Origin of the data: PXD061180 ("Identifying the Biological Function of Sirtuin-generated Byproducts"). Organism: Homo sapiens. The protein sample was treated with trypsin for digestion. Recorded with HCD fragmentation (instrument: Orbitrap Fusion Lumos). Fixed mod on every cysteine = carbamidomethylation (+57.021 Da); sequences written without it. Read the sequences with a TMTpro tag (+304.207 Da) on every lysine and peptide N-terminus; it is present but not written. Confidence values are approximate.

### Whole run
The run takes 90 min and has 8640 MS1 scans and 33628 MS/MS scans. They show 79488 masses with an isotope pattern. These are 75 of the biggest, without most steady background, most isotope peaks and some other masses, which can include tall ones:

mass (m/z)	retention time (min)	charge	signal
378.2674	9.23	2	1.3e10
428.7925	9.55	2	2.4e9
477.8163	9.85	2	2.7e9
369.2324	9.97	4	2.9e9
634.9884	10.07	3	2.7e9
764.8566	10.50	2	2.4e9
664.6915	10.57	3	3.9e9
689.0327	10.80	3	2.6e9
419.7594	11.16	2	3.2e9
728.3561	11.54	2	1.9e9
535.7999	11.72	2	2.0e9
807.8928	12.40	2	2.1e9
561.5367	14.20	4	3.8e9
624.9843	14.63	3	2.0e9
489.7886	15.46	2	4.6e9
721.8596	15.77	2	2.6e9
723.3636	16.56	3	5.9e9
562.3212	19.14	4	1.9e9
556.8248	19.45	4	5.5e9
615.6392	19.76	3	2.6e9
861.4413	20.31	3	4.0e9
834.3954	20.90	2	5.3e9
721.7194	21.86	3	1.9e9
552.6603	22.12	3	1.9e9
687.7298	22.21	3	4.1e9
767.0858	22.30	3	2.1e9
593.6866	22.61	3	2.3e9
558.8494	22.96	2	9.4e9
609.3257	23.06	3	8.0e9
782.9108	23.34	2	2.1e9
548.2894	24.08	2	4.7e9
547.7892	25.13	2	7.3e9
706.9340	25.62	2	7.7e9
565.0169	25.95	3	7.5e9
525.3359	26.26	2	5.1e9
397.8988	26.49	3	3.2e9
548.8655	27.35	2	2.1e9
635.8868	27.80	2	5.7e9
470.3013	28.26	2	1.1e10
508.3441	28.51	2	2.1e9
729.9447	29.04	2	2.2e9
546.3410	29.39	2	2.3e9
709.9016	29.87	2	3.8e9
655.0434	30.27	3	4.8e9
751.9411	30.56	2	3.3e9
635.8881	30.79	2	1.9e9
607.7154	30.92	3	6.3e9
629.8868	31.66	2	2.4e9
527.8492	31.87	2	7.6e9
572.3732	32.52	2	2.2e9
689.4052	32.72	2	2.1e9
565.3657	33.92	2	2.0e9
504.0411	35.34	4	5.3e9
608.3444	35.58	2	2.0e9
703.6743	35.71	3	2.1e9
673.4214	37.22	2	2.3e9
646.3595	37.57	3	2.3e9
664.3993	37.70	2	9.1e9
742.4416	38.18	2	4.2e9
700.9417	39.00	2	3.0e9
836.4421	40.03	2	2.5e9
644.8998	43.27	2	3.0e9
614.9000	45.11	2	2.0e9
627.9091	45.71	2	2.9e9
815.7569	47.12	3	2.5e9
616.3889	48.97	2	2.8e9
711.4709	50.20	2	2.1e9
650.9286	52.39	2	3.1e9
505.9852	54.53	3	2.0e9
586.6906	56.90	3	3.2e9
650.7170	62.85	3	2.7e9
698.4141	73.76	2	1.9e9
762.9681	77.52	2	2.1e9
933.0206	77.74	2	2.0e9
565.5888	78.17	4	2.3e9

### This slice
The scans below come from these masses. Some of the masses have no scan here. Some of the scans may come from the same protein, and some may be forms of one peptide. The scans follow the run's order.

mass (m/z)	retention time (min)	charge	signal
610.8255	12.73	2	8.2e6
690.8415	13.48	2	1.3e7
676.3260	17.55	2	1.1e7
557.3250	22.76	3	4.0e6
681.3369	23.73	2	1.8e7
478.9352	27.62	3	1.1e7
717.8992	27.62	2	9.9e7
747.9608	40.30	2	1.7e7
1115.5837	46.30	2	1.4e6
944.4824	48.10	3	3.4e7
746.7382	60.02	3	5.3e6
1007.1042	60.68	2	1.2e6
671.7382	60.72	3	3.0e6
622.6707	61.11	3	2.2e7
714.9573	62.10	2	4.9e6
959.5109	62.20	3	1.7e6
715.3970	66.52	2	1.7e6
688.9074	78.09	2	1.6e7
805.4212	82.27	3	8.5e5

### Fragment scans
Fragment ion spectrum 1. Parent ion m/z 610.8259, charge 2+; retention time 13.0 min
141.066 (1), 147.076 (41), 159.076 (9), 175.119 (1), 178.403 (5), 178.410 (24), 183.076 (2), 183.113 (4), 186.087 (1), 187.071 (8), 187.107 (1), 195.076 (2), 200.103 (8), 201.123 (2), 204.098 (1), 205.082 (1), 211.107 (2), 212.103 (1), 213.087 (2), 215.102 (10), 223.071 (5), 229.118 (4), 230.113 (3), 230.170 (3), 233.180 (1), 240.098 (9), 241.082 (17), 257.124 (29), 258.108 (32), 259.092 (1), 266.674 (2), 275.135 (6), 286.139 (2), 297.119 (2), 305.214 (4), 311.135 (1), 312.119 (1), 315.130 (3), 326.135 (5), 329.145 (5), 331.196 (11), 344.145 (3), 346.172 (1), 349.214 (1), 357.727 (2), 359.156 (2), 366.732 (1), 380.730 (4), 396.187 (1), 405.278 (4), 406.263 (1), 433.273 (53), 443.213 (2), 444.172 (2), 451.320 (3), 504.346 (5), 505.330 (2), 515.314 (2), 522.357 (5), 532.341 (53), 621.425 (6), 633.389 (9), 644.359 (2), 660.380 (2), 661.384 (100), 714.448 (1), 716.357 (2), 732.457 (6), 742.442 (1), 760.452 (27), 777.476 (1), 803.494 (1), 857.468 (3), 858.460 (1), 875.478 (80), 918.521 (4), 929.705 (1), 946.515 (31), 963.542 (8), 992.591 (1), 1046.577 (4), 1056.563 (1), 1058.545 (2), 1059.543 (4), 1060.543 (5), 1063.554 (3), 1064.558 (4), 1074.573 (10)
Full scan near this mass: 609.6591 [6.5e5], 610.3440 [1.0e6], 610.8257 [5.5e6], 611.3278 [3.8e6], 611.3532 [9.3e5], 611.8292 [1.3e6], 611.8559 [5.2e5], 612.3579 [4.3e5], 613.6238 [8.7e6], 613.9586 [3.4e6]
Peptide call: QVEVDAQQ [firm]
Annotation:
y1: 147.076
int. DA-CO: 159.076
int. DA: 187.071
int. VD-CO: 187.107
int. AQ: 200.103
int. VE-CO: 201.123
int. VE-H2O: 211.107
int. VD: 215.102
int. VE: 229.118
y2-H2O: 257.124
y2-NH3: 258.108
y2: 275.135
int. VDA: 286.139
tag ion: 305.214
int. DAQ: 315.130
int. EVD-H2O: 326.135
y3-NH3: 329.145
int. EVD: 344.145
y3: 346.172
a1: 405.278
b1: 433.273
int. VEVD: 443.213
y4-NH3: 444.172
a2: 504.346
b2-NH3: 515.314
b2: 532.341
a3: 633.389
b3-NH3: 644.359
b3: 661.384
a4: 732.457
b4-H2O: 742.442
b4: 760.452
b5-H2O: 857.468
b5-NH3: 858.460
b5: 875.478
a6: 918.521
b6: 946.515
a7: 1046.577
b7-H2O: 1056.563
b7: 1074.573

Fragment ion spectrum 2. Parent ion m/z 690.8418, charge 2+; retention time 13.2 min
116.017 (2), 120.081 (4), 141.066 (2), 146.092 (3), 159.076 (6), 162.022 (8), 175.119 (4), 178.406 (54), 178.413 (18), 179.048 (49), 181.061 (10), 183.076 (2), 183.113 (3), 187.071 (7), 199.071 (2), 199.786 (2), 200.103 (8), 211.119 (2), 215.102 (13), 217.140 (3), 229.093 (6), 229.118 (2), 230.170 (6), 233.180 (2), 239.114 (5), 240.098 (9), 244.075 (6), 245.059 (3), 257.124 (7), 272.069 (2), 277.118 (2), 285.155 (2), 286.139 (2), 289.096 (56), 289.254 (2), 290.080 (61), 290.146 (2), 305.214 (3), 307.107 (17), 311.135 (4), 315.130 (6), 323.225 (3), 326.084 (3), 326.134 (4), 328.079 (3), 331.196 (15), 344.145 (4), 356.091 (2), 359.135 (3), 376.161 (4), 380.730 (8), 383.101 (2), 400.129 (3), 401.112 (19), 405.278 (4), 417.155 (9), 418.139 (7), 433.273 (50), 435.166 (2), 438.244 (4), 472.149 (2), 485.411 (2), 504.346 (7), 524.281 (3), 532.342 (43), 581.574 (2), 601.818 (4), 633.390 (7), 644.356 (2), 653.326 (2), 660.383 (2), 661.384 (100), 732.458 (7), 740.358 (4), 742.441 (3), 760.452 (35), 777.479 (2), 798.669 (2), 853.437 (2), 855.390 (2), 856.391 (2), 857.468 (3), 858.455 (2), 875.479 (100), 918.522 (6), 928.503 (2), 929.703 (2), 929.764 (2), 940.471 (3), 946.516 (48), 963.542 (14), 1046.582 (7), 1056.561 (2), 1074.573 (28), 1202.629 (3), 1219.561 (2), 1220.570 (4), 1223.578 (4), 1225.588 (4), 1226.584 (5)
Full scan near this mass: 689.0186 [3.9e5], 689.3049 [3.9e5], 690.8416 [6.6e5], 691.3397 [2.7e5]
Relative to scan 1, the neutral mass is about 160.03 Da heavier. Shared peaks include that scan's b1, b2, b3, b4, b5, b6 and b7. Moved by the same mass: scan 1's y1 to 307.107 (y2 here), y2 to 435.166 (y3 here).
Peptide call: QVEVDAQQC [firm]
Annotation:
int. DA-CO: 159.076
y1: 179.048
int. DA: 187.071
int. AQ: 200.103
int. VD: 215.102
int. VE: 229.118
int. QQ: 257.124
int. VDA: 286.139
y2-H2O: 289.096
y2-NH3: 290.080
tag ion: 305.214
y2: 307.107
int. DAQ: 315.130
int. EVD-H2O: 326.134
int. EVD: 344.145
a1: 405.278
y3-H2O: 417.155
y3-NH3: 418.139
b1: 433.273
y3: 435.166
a2: 504.346
b2: 532.342
a3: 633.390
b3-NH3: 644.356
b3: 661.384
a4: 732.458
b4-H2O: 742.441
b4: 760.452
b5-H2O: 857.468
b5-NH3: 858.455
b5: 875.479
a6: 918.522
b6-H2O: 928.503
b6: 946.516
a7: 1046.582
b7-H2O: 1056.561
b7: 1074.573
b8: 1202.629

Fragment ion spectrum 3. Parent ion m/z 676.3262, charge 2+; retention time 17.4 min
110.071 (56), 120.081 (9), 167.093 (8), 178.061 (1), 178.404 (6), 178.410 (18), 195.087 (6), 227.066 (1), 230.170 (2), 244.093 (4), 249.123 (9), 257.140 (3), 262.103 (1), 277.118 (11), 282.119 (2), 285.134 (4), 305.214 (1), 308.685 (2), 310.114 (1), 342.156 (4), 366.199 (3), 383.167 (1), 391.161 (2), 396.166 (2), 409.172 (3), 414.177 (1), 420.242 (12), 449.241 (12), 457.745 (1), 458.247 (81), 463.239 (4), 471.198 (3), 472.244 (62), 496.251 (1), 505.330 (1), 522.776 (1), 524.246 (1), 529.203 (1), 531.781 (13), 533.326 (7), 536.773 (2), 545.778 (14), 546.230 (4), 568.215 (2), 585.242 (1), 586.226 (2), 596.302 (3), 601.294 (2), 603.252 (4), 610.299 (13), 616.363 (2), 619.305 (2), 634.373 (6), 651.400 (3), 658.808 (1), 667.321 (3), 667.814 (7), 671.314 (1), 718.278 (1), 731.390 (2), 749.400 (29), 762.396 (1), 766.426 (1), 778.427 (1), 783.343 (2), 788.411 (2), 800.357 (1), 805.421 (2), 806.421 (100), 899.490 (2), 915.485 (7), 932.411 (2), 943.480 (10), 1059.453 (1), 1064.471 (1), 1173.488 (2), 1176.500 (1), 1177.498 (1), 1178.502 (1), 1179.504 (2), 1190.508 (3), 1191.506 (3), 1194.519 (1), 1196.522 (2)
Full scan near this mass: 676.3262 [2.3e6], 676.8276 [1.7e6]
Peptide call: DLTDGHFEN [firm]
Annotation:
immonium H: 110.071
immonium F: 120.081
int. GH-CO: 167.093
int. GH: 195.087
y2-H2O: 244.093
int. FE-CO: 249.123
int. HF-CO: 257.140
y2: 262.103
int. FE: 277.118
int. HF: 285.134
tag ion: 305.214
int. DGH: 310.114
int. GHF: 342.156
y3-H2O: 391.161
int. HFE-H2O: 396.166
y3: 409.172
int. HFE: 414.177
b1: 420.242
b6-H2O^2: 463.239
int. GHFE: 471.198
b6^2: 472.244
a2: 505.330
y4-NH3: 529.203
b2: 533.326
b7-H2O^2: 536.773
b7^2: 545.778
y4: 546.230
y5-H2O: 585.242
y5-NH3: 586.226
b8-H2O^2: 601.294
y5: 603.252
b8^2: 610.299
b3-H2O: 616.363
b3: 634.373
prec-H2O^2: 667.321
prec-NH3^2: 667.814
y6: 718.278
b4-H2O: 731.390
b4: 749.400
a5: 778.427
b5-H2O: 788.411
b5: 806.421
a6: 915.485
y8: 932.411
b6: 943.480

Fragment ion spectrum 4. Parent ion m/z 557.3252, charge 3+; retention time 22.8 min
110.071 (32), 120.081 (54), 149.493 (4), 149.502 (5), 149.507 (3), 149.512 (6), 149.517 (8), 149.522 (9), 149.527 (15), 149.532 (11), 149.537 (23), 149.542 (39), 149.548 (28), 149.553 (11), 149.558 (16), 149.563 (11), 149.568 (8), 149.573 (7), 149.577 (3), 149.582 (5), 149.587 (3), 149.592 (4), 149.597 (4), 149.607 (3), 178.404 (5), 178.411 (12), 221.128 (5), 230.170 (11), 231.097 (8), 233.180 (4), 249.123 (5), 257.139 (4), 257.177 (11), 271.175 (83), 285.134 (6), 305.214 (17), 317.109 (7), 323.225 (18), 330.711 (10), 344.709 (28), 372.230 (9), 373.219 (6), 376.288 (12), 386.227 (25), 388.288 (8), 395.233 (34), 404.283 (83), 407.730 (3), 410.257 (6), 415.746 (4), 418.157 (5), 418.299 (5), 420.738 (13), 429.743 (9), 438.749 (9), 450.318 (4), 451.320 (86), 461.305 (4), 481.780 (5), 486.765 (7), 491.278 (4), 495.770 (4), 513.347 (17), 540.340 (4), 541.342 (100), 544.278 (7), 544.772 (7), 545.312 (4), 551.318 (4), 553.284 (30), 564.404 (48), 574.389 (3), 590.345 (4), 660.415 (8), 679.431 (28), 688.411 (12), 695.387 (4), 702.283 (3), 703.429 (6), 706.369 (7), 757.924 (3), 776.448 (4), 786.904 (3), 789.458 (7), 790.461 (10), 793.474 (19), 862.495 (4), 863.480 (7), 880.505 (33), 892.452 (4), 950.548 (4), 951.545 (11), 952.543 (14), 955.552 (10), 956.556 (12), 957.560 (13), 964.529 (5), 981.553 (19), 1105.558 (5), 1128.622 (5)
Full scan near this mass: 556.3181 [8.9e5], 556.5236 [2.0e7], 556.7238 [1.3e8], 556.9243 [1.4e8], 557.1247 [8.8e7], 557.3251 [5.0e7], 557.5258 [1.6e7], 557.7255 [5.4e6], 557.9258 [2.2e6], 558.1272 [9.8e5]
Peptide call: VHFTSNDLK with an M+1 precursor [firm]
Annotation:
immonium H: 110.071
immonium F: 120.081
int. FT-CO: 221.128
int. FT: 249.123
int. HF-CO: 257.139
b2^2: 271.175
int. HF: 285.134
tag ion: 305.214
int. SND: 317.109
b3^2: 344.709
a1: 376.288
b4-H2O^2: 386.227
b4^2: 395.233
b1: 404.283
int. TSND: 418.157
b5-H2O^2: 429.743
b5^2: 438.749
y1: 451.320
b6-H2O^2: 486.765
y6^2: 491.278
b6^2: 495.770
a2: 513.347
b2: 541.342
b7-H2O^2: 544.278
b7-NH3^2: 544.772
prec-NH3^3: 551.318
b7^2: 553.284
y2: 564.404
a3: 660.415
y3: 679.431
b3: 688.411
y4-NH3: 776.448
b4: 789.458
b4 M+1: 790.461
y4: 793.474
y5-H2O: 862.495
y5-NH3: 863.480
y5: 880.505
y6-NH3: 964.529
y6: 981.553
b7: 1105.558
y7: 1128.622

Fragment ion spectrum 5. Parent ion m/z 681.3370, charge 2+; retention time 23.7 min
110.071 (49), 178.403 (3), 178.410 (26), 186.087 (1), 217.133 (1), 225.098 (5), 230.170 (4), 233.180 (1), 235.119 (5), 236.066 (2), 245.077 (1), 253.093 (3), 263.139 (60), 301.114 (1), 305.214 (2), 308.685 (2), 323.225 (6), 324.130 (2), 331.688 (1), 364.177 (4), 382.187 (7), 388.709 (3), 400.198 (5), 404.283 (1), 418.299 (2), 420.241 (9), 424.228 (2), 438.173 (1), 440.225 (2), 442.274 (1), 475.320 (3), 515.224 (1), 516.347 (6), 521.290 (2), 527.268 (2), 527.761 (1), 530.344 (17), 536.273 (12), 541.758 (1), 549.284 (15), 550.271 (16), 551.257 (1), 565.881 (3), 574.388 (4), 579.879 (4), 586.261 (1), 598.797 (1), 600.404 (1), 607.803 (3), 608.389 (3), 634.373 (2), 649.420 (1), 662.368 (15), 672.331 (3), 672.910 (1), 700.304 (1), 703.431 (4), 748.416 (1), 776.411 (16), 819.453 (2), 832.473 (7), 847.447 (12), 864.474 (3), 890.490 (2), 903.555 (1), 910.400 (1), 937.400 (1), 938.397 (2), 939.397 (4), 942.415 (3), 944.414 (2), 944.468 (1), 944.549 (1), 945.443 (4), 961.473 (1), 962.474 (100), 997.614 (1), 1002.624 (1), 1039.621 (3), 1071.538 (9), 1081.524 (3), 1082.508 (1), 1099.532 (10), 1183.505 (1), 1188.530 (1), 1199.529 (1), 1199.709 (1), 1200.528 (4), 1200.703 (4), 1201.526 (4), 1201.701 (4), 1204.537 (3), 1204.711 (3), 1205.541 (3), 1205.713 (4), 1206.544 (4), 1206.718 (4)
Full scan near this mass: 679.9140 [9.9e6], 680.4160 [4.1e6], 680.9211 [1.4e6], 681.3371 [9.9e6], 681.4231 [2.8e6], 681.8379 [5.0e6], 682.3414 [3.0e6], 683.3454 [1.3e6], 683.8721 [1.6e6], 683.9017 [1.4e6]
Peptide call: DELNADHPF [firm]
Annotation:
immonium H: 110.071
int. NA: 186.087
int. DH-CO: 225.098
int. HP: 235.119
int. DH: 253.093
y2: 263.139
int. NAD: 301.114
tag ion: 305.214
int. ADH: 324.130
y3-H2O: 382.187
y3: 400.198
b1: 420.241
int. NADH: 438.173
y4: 515.224
a2: 521.290
b7-NH3^2: 541.758
b2: 549.284
b7^2: 550.271
y5: 586.261
b8^2: 598.797
a3: 634.373
b3: 662.368
prec-H2O^2: 672.331
y6: 700.304
a4: 748.416
b4: 776.411
a5: 819.453
b5: 847.447
b6-H2O: 944.468
b6-NH3: 945.443
b6: 962.474
a7: 1071.538
b7-H2O: 1081.524
b7-NH3: 1082.508
b7: 1099.532

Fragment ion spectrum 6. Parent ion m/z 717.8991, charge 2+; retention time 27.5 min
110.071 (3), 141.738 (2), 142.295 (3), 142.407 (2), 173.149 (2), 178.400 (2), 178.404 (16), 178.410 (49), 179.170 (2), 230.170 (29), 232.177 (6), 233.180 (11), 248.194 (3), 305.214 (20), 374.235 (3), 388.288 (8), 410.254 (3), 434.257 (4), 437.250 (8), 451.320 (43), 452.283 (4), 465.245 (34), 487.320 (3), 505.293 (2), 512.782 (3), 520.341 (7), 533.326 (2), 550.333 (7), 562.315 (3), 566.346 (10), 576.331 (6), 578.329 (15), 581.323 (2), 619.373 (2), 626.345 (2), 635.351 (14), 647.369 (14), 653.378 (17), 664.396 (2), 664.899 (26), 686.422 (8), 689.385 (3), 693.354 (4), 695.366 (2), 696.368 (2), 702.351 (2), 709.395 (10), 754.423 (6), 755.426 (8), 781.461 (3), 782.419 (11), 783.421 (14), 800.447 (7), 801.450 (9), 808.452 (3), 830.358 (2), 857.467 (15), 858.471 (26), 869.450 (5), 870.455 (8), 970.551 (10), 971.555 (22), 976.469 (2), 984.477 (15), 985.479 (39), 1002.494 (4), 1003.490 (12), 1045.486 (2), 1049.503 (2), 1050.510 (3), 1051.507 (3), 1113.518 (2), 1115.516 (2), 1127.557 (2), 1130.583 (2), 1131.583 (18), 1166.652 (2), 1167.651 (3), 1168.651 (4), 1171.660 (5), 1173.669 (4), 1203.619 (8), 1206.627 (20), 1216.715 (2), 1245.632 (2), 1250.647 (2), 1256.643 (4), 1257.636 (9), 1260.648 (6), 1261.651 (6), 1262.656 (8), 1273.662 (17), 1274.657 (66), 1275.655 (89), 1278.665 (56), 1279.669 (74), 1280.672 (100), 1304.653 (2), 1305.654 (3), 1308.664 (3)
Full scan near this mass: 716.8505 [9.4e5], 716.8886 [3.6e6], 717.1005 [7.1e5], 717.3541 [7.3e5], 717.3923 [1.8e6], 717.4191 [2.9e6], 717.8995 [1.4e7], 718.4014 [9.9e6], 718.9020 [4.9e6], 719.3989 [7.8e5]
Peptide call: CLGFSDK [firm]
Annotation:
tag ion: 305.214
a1: 437.250
y1: 451.320
b1: 465.245
a2: 550.333
y2: 566.346
b2: 578.329
b3: 635.351
y3: 653.378
a4: 754.423
b4: 782.419
y4-NH3: 783.421
y4: 800.447
y5: 857.467
b5: 869.450
y6: 970.551
b6: 984.477

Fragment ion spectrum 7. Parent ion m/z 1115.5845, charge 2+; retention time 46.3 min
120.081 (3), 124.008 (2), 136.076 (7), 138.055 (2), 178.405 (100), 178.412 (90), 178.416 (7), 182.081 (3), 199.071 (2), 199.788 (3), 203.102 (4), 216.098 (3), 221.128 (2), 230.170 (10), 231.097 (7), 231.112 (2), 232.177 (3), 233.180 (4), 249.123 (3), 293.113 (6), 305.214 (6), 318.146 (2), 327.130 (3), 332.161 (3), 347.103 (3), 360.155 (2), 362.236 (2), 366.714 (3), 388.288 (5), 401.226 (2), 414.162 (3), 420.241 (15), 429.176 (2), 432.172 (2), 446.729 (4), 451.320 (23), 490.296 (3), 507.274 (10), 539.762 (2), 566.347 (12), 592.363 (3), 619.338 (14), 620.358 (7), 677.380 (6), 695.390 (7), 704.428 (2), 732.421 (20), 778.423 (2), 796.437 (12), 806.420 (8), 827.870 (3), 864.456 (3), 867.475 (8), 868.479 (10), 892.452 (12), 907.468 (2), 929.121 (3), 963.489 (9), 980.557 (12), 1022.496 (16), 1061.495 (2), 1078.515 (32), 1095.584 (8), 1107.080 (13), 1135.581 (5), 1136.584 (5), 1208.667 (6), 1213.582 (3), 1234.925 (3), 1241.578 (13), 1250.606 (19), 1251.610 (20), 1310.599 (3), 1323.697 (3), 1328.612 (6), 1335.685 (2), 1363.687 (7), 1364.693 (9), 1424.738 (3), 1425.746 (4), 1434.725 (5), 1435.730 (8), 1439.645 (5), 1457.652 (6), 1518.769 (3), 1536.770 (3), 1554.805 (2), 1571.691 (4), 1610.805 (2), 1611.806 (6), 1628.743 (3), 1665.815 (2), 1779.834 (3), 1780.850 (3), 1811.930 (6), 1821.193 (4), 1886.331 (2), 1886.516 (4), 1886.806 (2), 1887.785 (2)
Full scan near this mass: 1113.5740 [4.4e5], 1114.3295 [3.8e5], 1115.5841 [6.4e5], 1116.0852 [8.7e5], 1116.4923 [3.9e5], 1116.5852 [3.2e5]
Peptide call: DSLGETDIDIATEDK [firm]
Annotation:
tag ion: 305.214
b1: 420.241
y1: 451.320
b2: 507.274
y2: 566.347
a3: 592.363
b3: 620.358
b4: 677.380
y3: 695.390
y4-H2O: 778.423
y4: 796.437
b5: 806.420
y5: 867.475
b6: 907.468
y6: 980.557
b7: 1022.496
y7: 1095.584
b8: 1135.581
b8 M+1: 1136.584
y8: 1208.667
b9: 1250.606
b9 M+1: 1251.610
y9: 1323.697
b10: 1363.687
b10 M+1: 1364.693
y10: 1424.738
y10 M+1: 1425.746
b11: 1434.725
y11-NH3: 1536.770
y12: 1610.805
b14: 1779.834
b14 M+1: 1780.850

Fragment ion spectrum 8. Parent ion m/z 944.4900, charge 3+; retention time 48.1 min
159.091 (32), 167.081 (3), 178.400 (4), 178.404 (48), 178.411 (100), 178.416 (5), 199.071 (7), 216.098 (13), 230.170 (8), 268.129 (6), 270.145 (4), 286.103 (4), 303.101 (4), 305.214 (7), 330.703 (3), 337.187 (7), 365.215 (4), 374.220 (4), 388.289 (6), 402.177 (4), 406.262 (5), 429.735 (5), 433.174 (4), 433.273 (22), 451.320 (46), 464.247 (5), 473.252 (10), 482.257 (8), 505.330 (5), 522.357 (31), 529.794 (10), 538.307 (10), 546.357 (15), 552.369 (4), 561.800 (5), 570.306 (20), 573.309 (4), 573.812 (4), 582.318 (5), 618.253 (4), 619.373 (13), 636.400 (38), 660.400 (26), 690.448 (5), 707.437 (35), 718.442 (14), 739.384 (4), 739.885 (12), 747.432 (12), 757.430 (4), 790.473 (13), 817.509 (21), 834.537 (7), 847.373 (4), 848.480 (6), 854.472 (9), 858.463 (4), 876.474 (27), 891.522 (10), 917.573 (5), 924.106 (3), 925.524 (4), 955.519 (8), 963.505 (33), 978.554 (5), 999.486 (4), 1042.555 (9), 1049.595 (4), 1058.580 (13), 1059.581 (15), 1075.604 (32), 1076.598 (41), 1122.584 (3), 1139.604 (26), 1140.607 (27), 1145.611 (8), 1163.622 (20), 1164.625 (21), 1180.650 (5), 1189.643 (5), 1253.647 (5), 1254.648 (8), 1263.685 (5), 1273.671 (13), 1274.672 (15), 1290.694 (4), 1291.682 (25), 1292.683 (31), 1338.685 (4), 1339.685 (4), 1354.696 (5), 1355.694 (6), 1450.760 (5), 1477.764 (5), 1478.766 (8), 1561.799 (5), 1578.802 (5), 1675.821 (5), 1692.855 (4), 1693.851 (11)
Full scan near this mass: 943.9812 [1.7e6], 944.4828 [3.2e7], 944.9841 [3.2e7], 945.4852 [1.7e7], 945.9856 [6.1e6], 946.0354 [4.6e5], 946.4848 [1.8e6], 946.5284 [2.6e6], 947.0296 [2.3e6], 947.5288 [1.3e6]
Peptide call: QLNSESLSQWTNPSTM[Oxidation]ANAK [firm]
Annotation:
immonium W: 159.091
int. SQ: 216.098
tag ion: 305.214
int. SQW: 402.177
int. PSTM[Oxidation]: 433.174
b1: 433.273
y1: 451.320
y2-NH3: 505.330
y2: 522.357
y8-CH4SO^2: 538.307
b2: 546.357
y8^2: 570.306
int. PSTM[Oxidation]AN: 618.253
y3-NH3: 619.373
y3: 636.400
b3: 660.400
y4: 707.437
b4: 747.432
y5-CH4SO: 790.473
a5: 848.480
y5: 854.472
b5-H2O: 858.463
b5: 876.474
y6-CH4SO: 891.522
y6: 955.519
b6: 963.505
y7-CH4SO: 978.554
y7: 1042.555
b7-H2O: 1058.580
b7-H2O M+1: 1059.581
y8-CH4SO: 1075.604
b7: 1076.598
y8-NH3: 1122.584
y8: 1139.604
y8 M+1: 1140.607
b8-H2O: 1145.611
b8: 1163.622
b8 M+1: 1164.625
y9-CH4SO: 1189.643
y9: 1253.647
y9 M+1: 1254.648
a9: 1263.685
b9-H2O: 1273.671
b9-H2O M+1: 1274.672
y10-CH4SO: 1290.694
b9: 1291.682
b9 M+1: 1292.683
y10: 1354.696
y10 M+1: 1355.694
b10: 1477.764
b10 M+1: 1478.766
b11: 1578.802
b12-NH3: 1675.821
b12: 1692.855

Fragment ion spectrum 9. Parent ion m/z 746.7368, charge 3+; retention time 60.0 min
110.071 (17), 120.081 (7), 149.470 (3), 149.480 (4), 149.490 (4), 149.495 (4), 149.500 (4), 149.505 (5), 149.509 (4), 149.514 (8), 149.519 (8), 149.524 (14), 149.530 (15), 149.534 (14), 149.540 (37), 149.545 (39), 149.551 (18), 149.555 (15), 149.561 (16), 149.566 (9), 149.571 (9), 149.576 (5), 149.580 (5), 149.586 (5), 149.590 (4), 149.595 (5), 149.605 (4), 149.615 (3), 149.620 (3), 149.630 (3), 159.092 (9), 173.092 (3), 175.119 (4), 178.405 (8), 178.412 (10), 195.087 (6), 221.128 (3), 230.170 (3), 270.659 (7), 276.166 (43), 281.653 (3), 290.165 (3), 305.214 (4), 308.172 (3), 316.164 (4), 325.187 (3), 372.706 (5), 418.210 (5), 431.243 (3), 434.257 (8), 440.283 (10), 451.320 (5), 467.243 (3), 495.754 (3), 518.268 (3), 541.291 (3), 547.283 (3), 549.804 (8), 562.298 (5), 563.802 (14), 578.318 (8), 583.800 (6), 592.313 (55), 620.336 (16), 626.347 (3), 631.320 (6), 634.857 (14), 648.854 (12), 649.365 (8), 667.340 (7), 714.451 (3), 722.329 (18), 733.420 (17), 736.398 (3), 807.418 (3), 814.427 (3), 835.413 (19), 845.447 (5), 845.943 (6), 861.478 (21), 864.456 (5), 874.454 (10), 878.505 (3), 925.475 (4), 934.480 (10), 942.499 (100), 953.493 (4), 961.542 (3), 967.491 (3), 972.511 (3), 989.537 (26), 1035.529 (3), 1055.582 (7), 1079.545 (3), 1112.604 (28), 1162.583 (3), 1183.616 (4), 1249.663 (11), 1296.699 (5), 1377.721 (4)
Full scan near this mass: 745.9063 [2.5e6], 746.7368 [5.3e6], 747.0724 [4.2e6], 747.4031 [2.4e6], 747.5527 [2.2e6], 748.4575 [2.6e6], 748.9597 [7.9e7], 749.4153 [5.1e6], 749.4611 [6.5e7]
Peptide call: EWLQQHGIPGLQGVDTR [firm]
Annotation:
immonium H: 110.071
immonium W: 159.092
y1: 175.119
int. HG: 195.087
y2: 276.166
tag ion: 305.214
int. HGI: 308.172
int. GIPG: 325.187
b1: 434.257
y5: 547.283
b6^2: 563.802
b7-NH3^2: 583.800
b7^2: 592.313
b2: 620.336
b8^2: 648.854
b3: 733.420
y8: 845.447
b4: 861.478
y9-NH3: 925.475
y9: 942.499
a5: 961.542
b5-NH3: 972.511
b5: 989.537
y10: 1055.582
y11: 1112.604
b7: 1183.616
y12: 1249.663
b8: 1296.699
y13: 1377.721

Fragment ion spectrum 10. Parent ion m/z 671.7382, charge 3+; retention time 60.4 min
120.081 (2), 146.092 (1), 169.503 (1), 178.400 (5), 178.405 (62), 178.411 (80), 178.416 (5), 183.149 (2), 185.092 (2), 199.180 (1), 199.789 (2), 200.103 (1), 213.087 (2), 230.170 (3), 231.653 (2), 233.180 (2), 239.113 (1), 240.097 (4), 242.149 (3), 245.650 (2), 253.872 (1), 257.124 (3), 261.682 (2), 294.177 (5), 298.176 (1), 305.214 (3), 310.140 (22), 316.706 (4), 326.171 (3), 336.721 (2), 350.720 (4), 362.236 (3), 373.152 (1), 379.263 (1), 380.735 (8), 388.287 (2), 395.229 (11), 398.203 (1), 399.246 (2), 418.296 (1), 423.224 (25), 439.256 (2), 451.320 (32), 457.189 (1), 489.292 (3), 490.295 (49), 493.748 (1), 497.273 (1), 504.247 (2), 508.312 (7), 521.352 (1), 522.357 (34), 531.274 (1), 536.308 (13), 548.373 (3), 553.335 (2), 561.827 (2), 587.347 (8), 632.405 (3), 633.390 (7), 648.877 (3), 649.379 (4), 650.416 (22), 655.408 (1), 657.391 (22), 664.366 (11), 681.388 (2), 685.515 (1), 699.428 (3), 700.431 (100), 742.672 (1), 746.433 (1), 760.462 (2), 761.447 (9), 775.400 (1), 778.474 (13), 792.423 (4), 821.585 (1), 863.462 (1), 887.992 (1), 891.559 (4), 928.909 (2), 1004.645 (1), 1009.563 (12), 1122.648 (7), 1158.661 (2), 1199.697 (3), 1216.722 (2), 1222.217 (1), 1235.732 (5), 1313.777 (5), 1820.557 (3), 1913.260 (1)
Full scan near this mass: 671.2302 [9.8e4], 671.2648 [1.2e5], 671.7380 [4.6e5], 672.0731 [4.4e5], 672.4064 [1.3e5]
Peptide call: GQPLPPDLLQQAK [firm]
Annotation:
int. PD-CO: 185.092
int. QA: 200.103
int. PD: 213.087
int. LQ: 242.149
int. QQ: 257.124
y2^2: 261.682
tag ion: 305.214
int. PPD: 310.140
int. PDL: 326.171
b1: 362.236
int. LPPD: 423.224
int. PDLL: 439.256
y1: 451.320
b2: 490.295
y2: 522.357
int. PPDLL: 536.308
b3: 587.347
y3-H2O: 632.405
y3-NH3: 633.390
y9-NH3^2: 648.877
y9-NH3^2 M+1: 649.379
y3: 650.416
y9^2: 657.391
int. PPDLLQ: 664.366
b4: 700.431
y4-H2O: 760.462
y4-NH3: 761.447
y4: 778.474
y5: 891.559
y6: 1004.645
b7: 1009.563
b8: 1122.648
y8-NH3: 1199.697
y8: 1216.722
b9: 1235.732
y9: 1313.777

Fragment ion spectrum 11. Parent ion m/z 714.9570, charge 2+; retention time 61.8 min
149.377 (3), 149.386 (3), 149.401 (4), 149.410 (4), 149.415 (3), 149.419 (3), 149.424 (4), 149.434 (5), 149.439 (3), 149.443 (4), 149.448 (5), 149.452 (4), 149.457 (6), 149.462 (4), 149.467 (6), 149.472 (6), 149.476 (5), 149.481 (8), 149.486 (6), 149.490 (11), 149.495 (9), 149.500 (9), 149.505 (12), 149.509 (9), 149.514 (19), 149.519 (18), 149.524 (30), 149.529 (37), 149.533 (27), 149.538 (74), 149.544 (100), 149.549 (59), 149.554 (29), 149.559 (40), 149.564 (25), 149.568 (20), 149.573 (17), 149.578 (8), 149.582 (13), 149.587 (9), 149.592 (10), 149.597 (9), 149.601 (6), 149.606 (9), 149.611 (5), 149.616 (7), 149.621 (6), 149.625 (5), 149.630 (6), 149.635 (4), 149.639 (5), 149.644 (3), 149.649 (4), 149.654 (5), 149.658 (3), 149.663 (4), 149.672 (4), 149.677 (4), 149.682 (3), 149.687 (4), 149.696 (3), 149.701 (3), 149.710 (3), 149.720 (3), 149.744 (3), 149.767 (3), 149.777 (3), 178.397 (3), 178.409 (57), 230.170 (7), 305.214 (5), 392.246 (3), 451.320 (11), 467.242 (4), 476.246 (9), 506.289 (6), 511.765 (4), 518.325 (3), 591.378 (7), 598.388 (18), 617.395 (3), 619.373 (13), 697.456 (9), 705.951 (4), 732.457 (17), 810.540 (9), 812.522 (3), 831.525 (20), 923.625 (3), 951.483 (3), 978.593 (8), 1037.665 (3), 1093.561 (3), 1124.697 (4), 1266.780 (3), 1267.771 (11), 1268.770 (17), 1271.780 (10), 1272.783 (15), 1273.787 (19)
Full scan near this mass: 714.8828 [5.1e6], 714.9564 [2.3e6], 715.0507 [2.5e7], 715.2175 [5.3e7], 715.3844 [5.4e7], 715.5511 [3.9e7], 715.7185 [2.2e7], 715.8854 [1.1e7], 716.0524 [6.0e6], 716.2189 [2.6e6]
Peptide call: SNILVFK [good]
Annotation:
tag ion: 305.214
b1: 392.246
y1: 451.320
b2: 506.289
a3: 591.378
y2: 598.388
b3: 619.373
y3: 697.456
prec-H2O^2: 705.951
b4: 732.457
y4: 810.540
b5: 831.525
y5: 923.625
b6: 978.593
y6: 1037.665

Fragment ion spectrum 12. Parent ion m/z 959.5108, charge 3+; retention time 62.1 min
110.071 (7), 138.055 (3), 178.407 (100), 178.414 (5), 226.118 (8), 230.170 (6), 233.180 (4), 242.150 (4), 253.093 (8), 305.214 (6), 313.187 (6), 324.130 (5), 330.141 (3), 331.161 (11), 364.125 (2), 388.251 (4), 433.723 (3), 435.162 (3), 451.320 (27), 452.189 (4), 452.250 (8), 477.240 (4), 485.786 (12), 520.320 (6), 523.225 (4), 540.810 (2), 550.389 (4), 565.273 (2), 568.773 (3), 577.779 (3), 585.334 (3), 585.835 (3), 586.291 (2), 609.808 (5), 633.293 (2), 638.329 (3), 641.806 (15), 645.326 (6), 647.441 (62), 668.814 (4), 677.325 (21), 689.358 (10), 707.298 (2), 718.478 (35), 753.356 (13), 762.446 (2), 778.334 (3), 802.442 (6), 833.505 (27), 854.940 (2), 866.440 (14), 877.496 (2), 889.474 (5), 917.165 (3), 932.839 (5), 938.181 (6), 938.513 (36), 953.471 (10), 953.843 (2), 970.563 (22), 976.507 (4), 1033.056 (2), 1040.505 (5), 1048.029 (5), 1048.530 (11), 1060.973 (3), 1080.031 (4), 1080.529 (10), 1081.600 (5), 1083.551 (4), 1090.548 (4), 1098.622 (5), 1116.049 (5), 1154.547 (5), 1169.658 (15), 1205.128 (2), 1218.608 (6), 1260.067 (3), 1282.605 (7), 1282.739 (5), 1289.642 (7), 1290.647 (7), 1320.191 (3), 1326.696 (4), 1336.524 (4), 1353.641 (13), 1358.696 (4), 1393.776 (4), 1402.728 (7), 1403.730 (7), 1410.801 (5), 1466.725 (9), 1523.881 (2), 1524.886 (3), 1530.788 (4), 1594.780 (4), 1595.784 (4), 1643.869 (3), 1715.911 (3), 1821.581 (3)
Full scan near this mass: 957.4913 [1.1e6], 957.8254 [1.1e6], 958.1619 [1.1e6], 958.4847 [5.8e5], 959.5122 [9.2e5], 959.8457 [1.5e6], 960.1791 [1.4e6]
Peptide call: M[Oxidation]WDLSSNQAIQIAQHDAPVK [firm]
Annotation:
immonium H: 110.071
int. IQ: 242.150
int. HD: 253.093
tag ion: 305.214
int. QAI: 313.187
int. HDA: 324.130
int. SNQ: 330.141
y1: 451.320
int. AQHD: 452.189
b1: 452.250
y6^2: 485.786
y7-H2O^2: 540.810
y2: 550.389
y8^2: 585.334
y8^2 M+1: 585.835
b2: 638.329
y3: 647.441
b3-CH4SO: 689.358
y4: 718.478
b3: 753.356
y11^2: 762.446
b4-CH4SO: 802.442
y5: 833.505
b4: 866.440
b5-CH4SO: 889.474
prec-CH4SO^3: 938.181
b5: 953.471
prec-NH3^3: 953.843
y6: 970.563
b6-CH4SO: 976.507
b6: 1040.505
b16^2: 1080.031
y7-NH3: 1081.600
b7-CH4SO: 1090.548
y7: 1098.622
b7: 1154.547
y8: 1169.658
b8-CH4SO: 1218.608
b8: 1282.605
y9: 1282.739
b9-CH4SO: 1289.642
b9-CH4SO M+1: 1290.647
b9: 1353.641
y10-NH3: 1393.776
b10-CH4SO: 1402.728
b10-CH4SO M+1: 1403.730
y10: 1410.801
b10: 1466.725
y11: 1523.881
y11 M+1: 1524.886
b11-CH4SO: 1530.788
b11: 1594.780
b11 M+1: 1595.784
b12-CH4SO: 1643.869

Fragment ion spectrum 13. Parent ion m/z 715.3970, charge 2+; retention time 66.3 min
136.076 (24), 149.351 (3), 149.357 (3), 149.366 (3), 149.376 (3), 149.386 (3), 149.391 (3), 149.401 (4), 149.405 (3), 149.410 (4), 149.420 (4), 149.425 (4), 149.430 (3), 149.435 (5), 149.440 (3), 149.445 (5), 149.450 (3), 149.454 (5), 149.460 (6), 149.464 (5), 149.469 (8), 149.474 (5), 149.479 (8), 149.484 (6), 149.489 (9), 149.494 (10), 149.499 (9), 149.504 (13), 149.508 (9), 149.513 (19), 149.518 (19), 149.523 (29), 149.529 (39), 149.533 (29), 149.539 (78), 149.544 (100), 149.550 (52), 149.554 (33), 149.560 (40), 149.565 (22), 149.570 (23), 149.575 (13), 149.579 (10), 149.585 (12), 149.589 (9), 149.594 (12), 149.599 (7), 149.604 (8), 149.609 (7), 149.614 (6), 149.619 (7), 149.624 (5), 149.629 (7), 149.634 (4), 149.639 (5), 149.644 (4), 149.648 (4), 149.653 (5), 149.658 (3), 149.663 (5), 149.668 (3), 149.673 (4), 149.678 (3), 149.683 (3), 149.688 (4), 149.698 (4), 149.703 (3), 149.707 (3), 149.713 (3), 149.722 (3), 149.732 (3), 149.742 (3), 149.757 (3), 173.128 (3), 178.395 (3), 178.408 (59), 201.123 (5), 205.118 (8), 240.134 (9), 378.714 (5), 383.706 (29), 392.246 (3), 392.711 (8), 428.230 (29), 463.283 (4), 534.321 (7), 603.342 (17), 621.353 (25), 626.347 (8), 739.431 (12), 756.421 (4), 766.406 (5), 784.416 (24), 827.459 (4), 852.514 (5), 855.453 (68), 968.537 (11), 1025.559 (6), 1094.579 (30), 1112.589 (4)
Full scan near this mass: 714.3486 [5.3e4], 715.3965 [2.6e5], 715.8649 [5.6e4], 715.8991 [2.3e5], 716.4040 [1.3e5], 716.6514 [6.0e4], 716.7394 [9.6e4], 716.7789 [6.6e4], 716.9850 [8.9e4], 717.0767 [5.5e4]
Peptide call: SAASYALGSISV [firm]
Annotation:
immonium Y: 136.076
y2: 205.118
b1: 392.246
b2: 463.283
b3: 534.321
b4-H2O: 603.342
b4: 621.353
a5: 756.421
b5-H2O: 766.406
b5: 784.416
a6: 827.459
b6: 855.453
b7: 968.537
b8: 1025.559
b9-H2O: 1094.579
b9: 1112.589

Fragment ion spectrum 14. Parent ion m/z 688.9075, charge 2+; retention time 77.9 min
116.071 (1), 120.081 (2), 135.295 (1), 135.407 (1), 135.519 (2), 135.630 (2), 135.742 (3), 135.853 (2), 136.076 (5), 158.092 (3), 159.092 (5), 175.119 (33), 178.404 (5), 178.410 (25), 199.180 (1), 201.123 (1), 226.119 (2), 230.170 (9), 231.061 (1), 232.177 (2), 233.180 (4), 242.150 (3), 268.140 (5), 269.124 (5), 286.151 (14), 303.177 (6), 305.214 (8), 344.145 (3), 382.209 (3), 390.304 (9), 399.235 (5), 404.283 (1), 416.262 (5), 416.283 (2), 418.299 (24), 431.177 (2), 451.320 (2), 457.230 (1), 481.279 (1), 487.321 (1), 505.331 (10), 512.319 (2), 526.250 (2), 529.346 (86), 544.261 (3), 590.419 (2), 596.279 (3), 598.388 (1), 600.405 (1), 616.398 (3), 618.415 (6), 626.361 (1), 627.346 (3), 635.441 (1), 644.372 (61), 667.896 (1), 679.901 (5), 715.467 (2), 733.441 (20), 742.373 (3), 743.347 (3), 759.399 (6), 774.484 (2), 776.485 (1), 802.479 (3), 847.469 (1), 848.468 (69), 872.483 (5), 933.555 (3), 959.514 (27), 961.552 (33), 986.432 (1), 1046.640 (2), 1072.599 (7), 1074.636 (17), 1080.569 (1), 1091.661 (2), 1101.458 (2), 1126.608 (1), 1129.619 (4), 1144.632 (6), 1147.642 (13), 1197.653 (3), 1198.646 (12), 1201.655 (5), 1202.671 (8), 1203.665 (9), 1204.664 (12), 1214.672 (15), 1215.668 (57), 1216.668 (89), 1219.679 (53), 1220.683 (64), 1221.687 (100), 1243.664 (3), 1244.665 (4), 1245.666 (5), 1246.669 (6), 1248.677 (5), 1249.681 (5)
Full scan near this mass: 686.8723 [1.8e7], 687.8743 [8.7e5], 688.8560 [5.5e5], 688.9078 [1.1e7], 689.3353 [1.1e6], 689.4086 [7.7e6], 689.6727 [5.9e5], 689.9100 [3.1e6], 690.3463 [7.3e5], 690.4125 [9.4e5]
Peptide call: LSLDDLLQR [firm]
Annotation:
y1-NH3: 158.092
y1: 175.119
int. SL: 201.123
int. DD: 231.061
int. LQ: 242.150
y2-NH3: 286.151
y2: 303.177
tag ion: 305.214
int. LDD: 344.145
a1: 390.304
y3-NH3: 399.235
y3: 416.262
b1: 418.299
int. SLDD: 431.177
int. LDDL: 457.230
b2-H2O: 487.321
b2: 505.331
y4-NH3: 512.319
y4: 529.346
a3: 590.419
b3-H2O: 600.405
b3: 618.415
y5-H2O: 626.361
y5-NH3: 627.346
y5: 644.372
prec-H2O^2: 679.901
b4: 733.441
y6-NH3: 742.373
y6: 759.399
b5: 848.468
y7: 872.483
a6: 933.555
y8: 959.514
b6: 961.552
a7: 1046.640
b7: 1074.636

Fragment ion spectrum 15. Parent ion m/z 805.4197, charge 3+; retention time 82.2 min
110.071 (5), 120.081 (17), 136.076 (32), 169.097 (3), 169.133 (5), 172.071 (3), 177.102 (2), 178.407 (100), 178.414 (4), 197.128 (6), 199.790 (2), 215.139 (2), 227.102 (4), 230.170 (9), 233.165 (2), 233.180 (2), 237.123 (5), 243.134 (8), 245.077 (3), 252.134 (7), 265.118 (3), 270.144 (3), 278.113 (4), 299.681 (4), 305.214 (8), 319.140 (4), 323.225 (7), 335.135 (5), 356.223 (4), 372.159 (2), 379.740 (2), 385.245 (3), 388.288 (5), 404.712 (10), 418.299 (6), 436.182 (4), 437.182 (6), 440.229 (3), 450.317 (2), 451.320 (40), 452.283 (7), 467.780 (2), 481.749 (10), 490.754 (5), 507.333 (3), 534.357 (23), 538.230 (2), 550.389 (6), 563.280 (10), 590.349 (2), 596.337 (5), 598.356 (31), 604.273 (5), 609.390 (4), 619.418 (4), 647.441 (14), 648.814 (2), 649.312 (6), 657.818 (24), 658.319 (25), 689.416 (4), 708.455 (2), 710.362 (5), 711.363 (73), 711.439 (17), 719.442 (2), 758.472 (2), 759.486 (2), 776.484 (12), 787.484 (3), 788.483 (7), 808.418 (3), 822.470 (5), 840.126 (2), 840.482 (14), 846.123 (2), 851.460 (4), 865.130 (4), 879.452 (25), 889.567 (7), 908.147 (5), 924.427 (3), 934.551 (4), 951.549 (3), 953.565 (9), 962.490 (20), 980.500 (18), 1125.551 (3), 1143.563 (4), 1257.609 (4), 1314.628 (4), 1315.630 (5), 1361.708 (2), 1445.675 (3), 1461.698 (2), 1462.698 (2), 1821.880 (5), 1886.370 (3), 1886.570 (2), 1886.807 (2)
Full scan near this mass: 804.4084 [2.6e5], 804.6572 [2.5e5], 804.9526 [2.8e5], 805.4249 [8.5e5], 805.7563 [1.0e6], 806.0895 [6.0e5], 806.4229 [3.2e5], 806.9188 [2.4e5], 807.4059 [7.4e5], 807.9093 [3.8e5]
Peptide call: FGSDPATYNGFLEIM[Oxidation]K [good]
Annotation:
immonium F: 120.081
immonium Y: 136.076
int. PA: 169.097
int. NG: 172.071
int. LE-CO: 215.139
int. TY-CO: 237.123
int. LE: 243.134
int. PAT-H2O: 252.134
int. TY: 265.118
int. PAT: 270.144
int. YN: 278.113
y2^2: 299.681
tag ion: 305.214
int. NGF: 319.140
int. YNG: 335.135
y3^2: 356.223
int. TYNG: 436.182
y1: 451.320
b1: 452.283
y2-CH4SO: 534.357
b3: 596.337
y2: 598.356
int. PATYNG: 604.273
y3-CH4SO: 647.441
b4: 711.363
y3: 711.439
y4-CH4SO: 776.484
b5: 808.418
y4-H2O: 822.470
y4: 840.482
a6: 851.460
b6: 879.452
y5-CH4SO: 889.567
y5: 953.565
b7-H2O: 962.490
b7: 980.500
b8-H2O: 1125.551
b8: 1143.563
b9: 1257.609
b10: 1314.628
b10 M+1: 1315.630
b11: 1461.698
b11 M+1: 1462.698

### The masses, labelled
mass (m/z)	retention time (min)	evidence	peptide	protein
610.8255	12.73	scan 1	QVEVDAQQ	RAP1B (or a close relative)
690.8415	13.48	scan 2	QVEVDAQQC	RAP1B (or a close relative)
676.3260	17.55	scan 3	DLTDGHFEN	SERPINB5
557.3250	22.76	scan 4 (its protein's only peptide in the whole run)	VHFTSNDLK with an M+1 precursor	CXADR (rests on one peptide)
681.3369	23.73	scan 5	DELNADHPF	SERPINB5
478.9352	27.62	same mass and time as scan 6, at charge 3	CLGFSDK	CAD
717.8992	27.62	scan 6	CLGFSDK	CAD
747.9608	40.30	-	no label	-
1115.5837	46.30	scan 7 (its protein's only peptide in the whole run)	DSLGETDIDIATEDK	PDE4B (rests on one peptide)
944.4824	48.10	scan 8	QLNSESLSQWTNPSTM[Oxidation]ANAK	SERPINB5
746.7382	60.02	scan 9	EWLQQHGIPGLQGVDTR	CAD
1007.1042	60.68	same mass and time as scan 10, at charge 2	GQPLPPDLLQQAK	CAD
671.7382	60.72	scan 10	GQPLPPDLLQQAK	CAD
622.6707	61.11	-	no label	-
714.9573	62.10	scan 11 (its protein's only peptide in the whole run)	SNILVFK	HSPA14 (rests on one peptide)
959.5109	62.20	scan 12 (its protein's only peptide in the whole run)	M[Oxidation]WDLSSNQAIQIAQHDAPVK	RAE1 (rests on one peptide)
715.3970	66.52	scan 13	SAASYALGSISV	CAND1
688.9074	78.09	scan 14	LSLDDLLQR	CAD
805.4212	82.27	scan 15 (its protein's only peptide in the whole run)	FGSDPATYNGFLEIM[Oxidation]K	SIN3B (rests on one peptide)

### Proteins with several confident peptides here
- Scans 1 and 2: 2 peptides of Ras-related protein Rap-1b (RAP1B, P61224). These scans cover residues 43-51 of its 184 residues. Each could also come from a close relative.
- Scans 3, 5 and 8: 3 peptides of Serpin B5 (SERPINB5, P36952). These scans cover residues 138-146, 249-268 and 346-354 of its 375 residues.
- Scans 6, 9, 10 and 14: 4 peptides of Multifunctional protein CAD (CAD, P27708). These scans cover residues 106-122, 855-874 and 1723-1731 of its 2225 residues.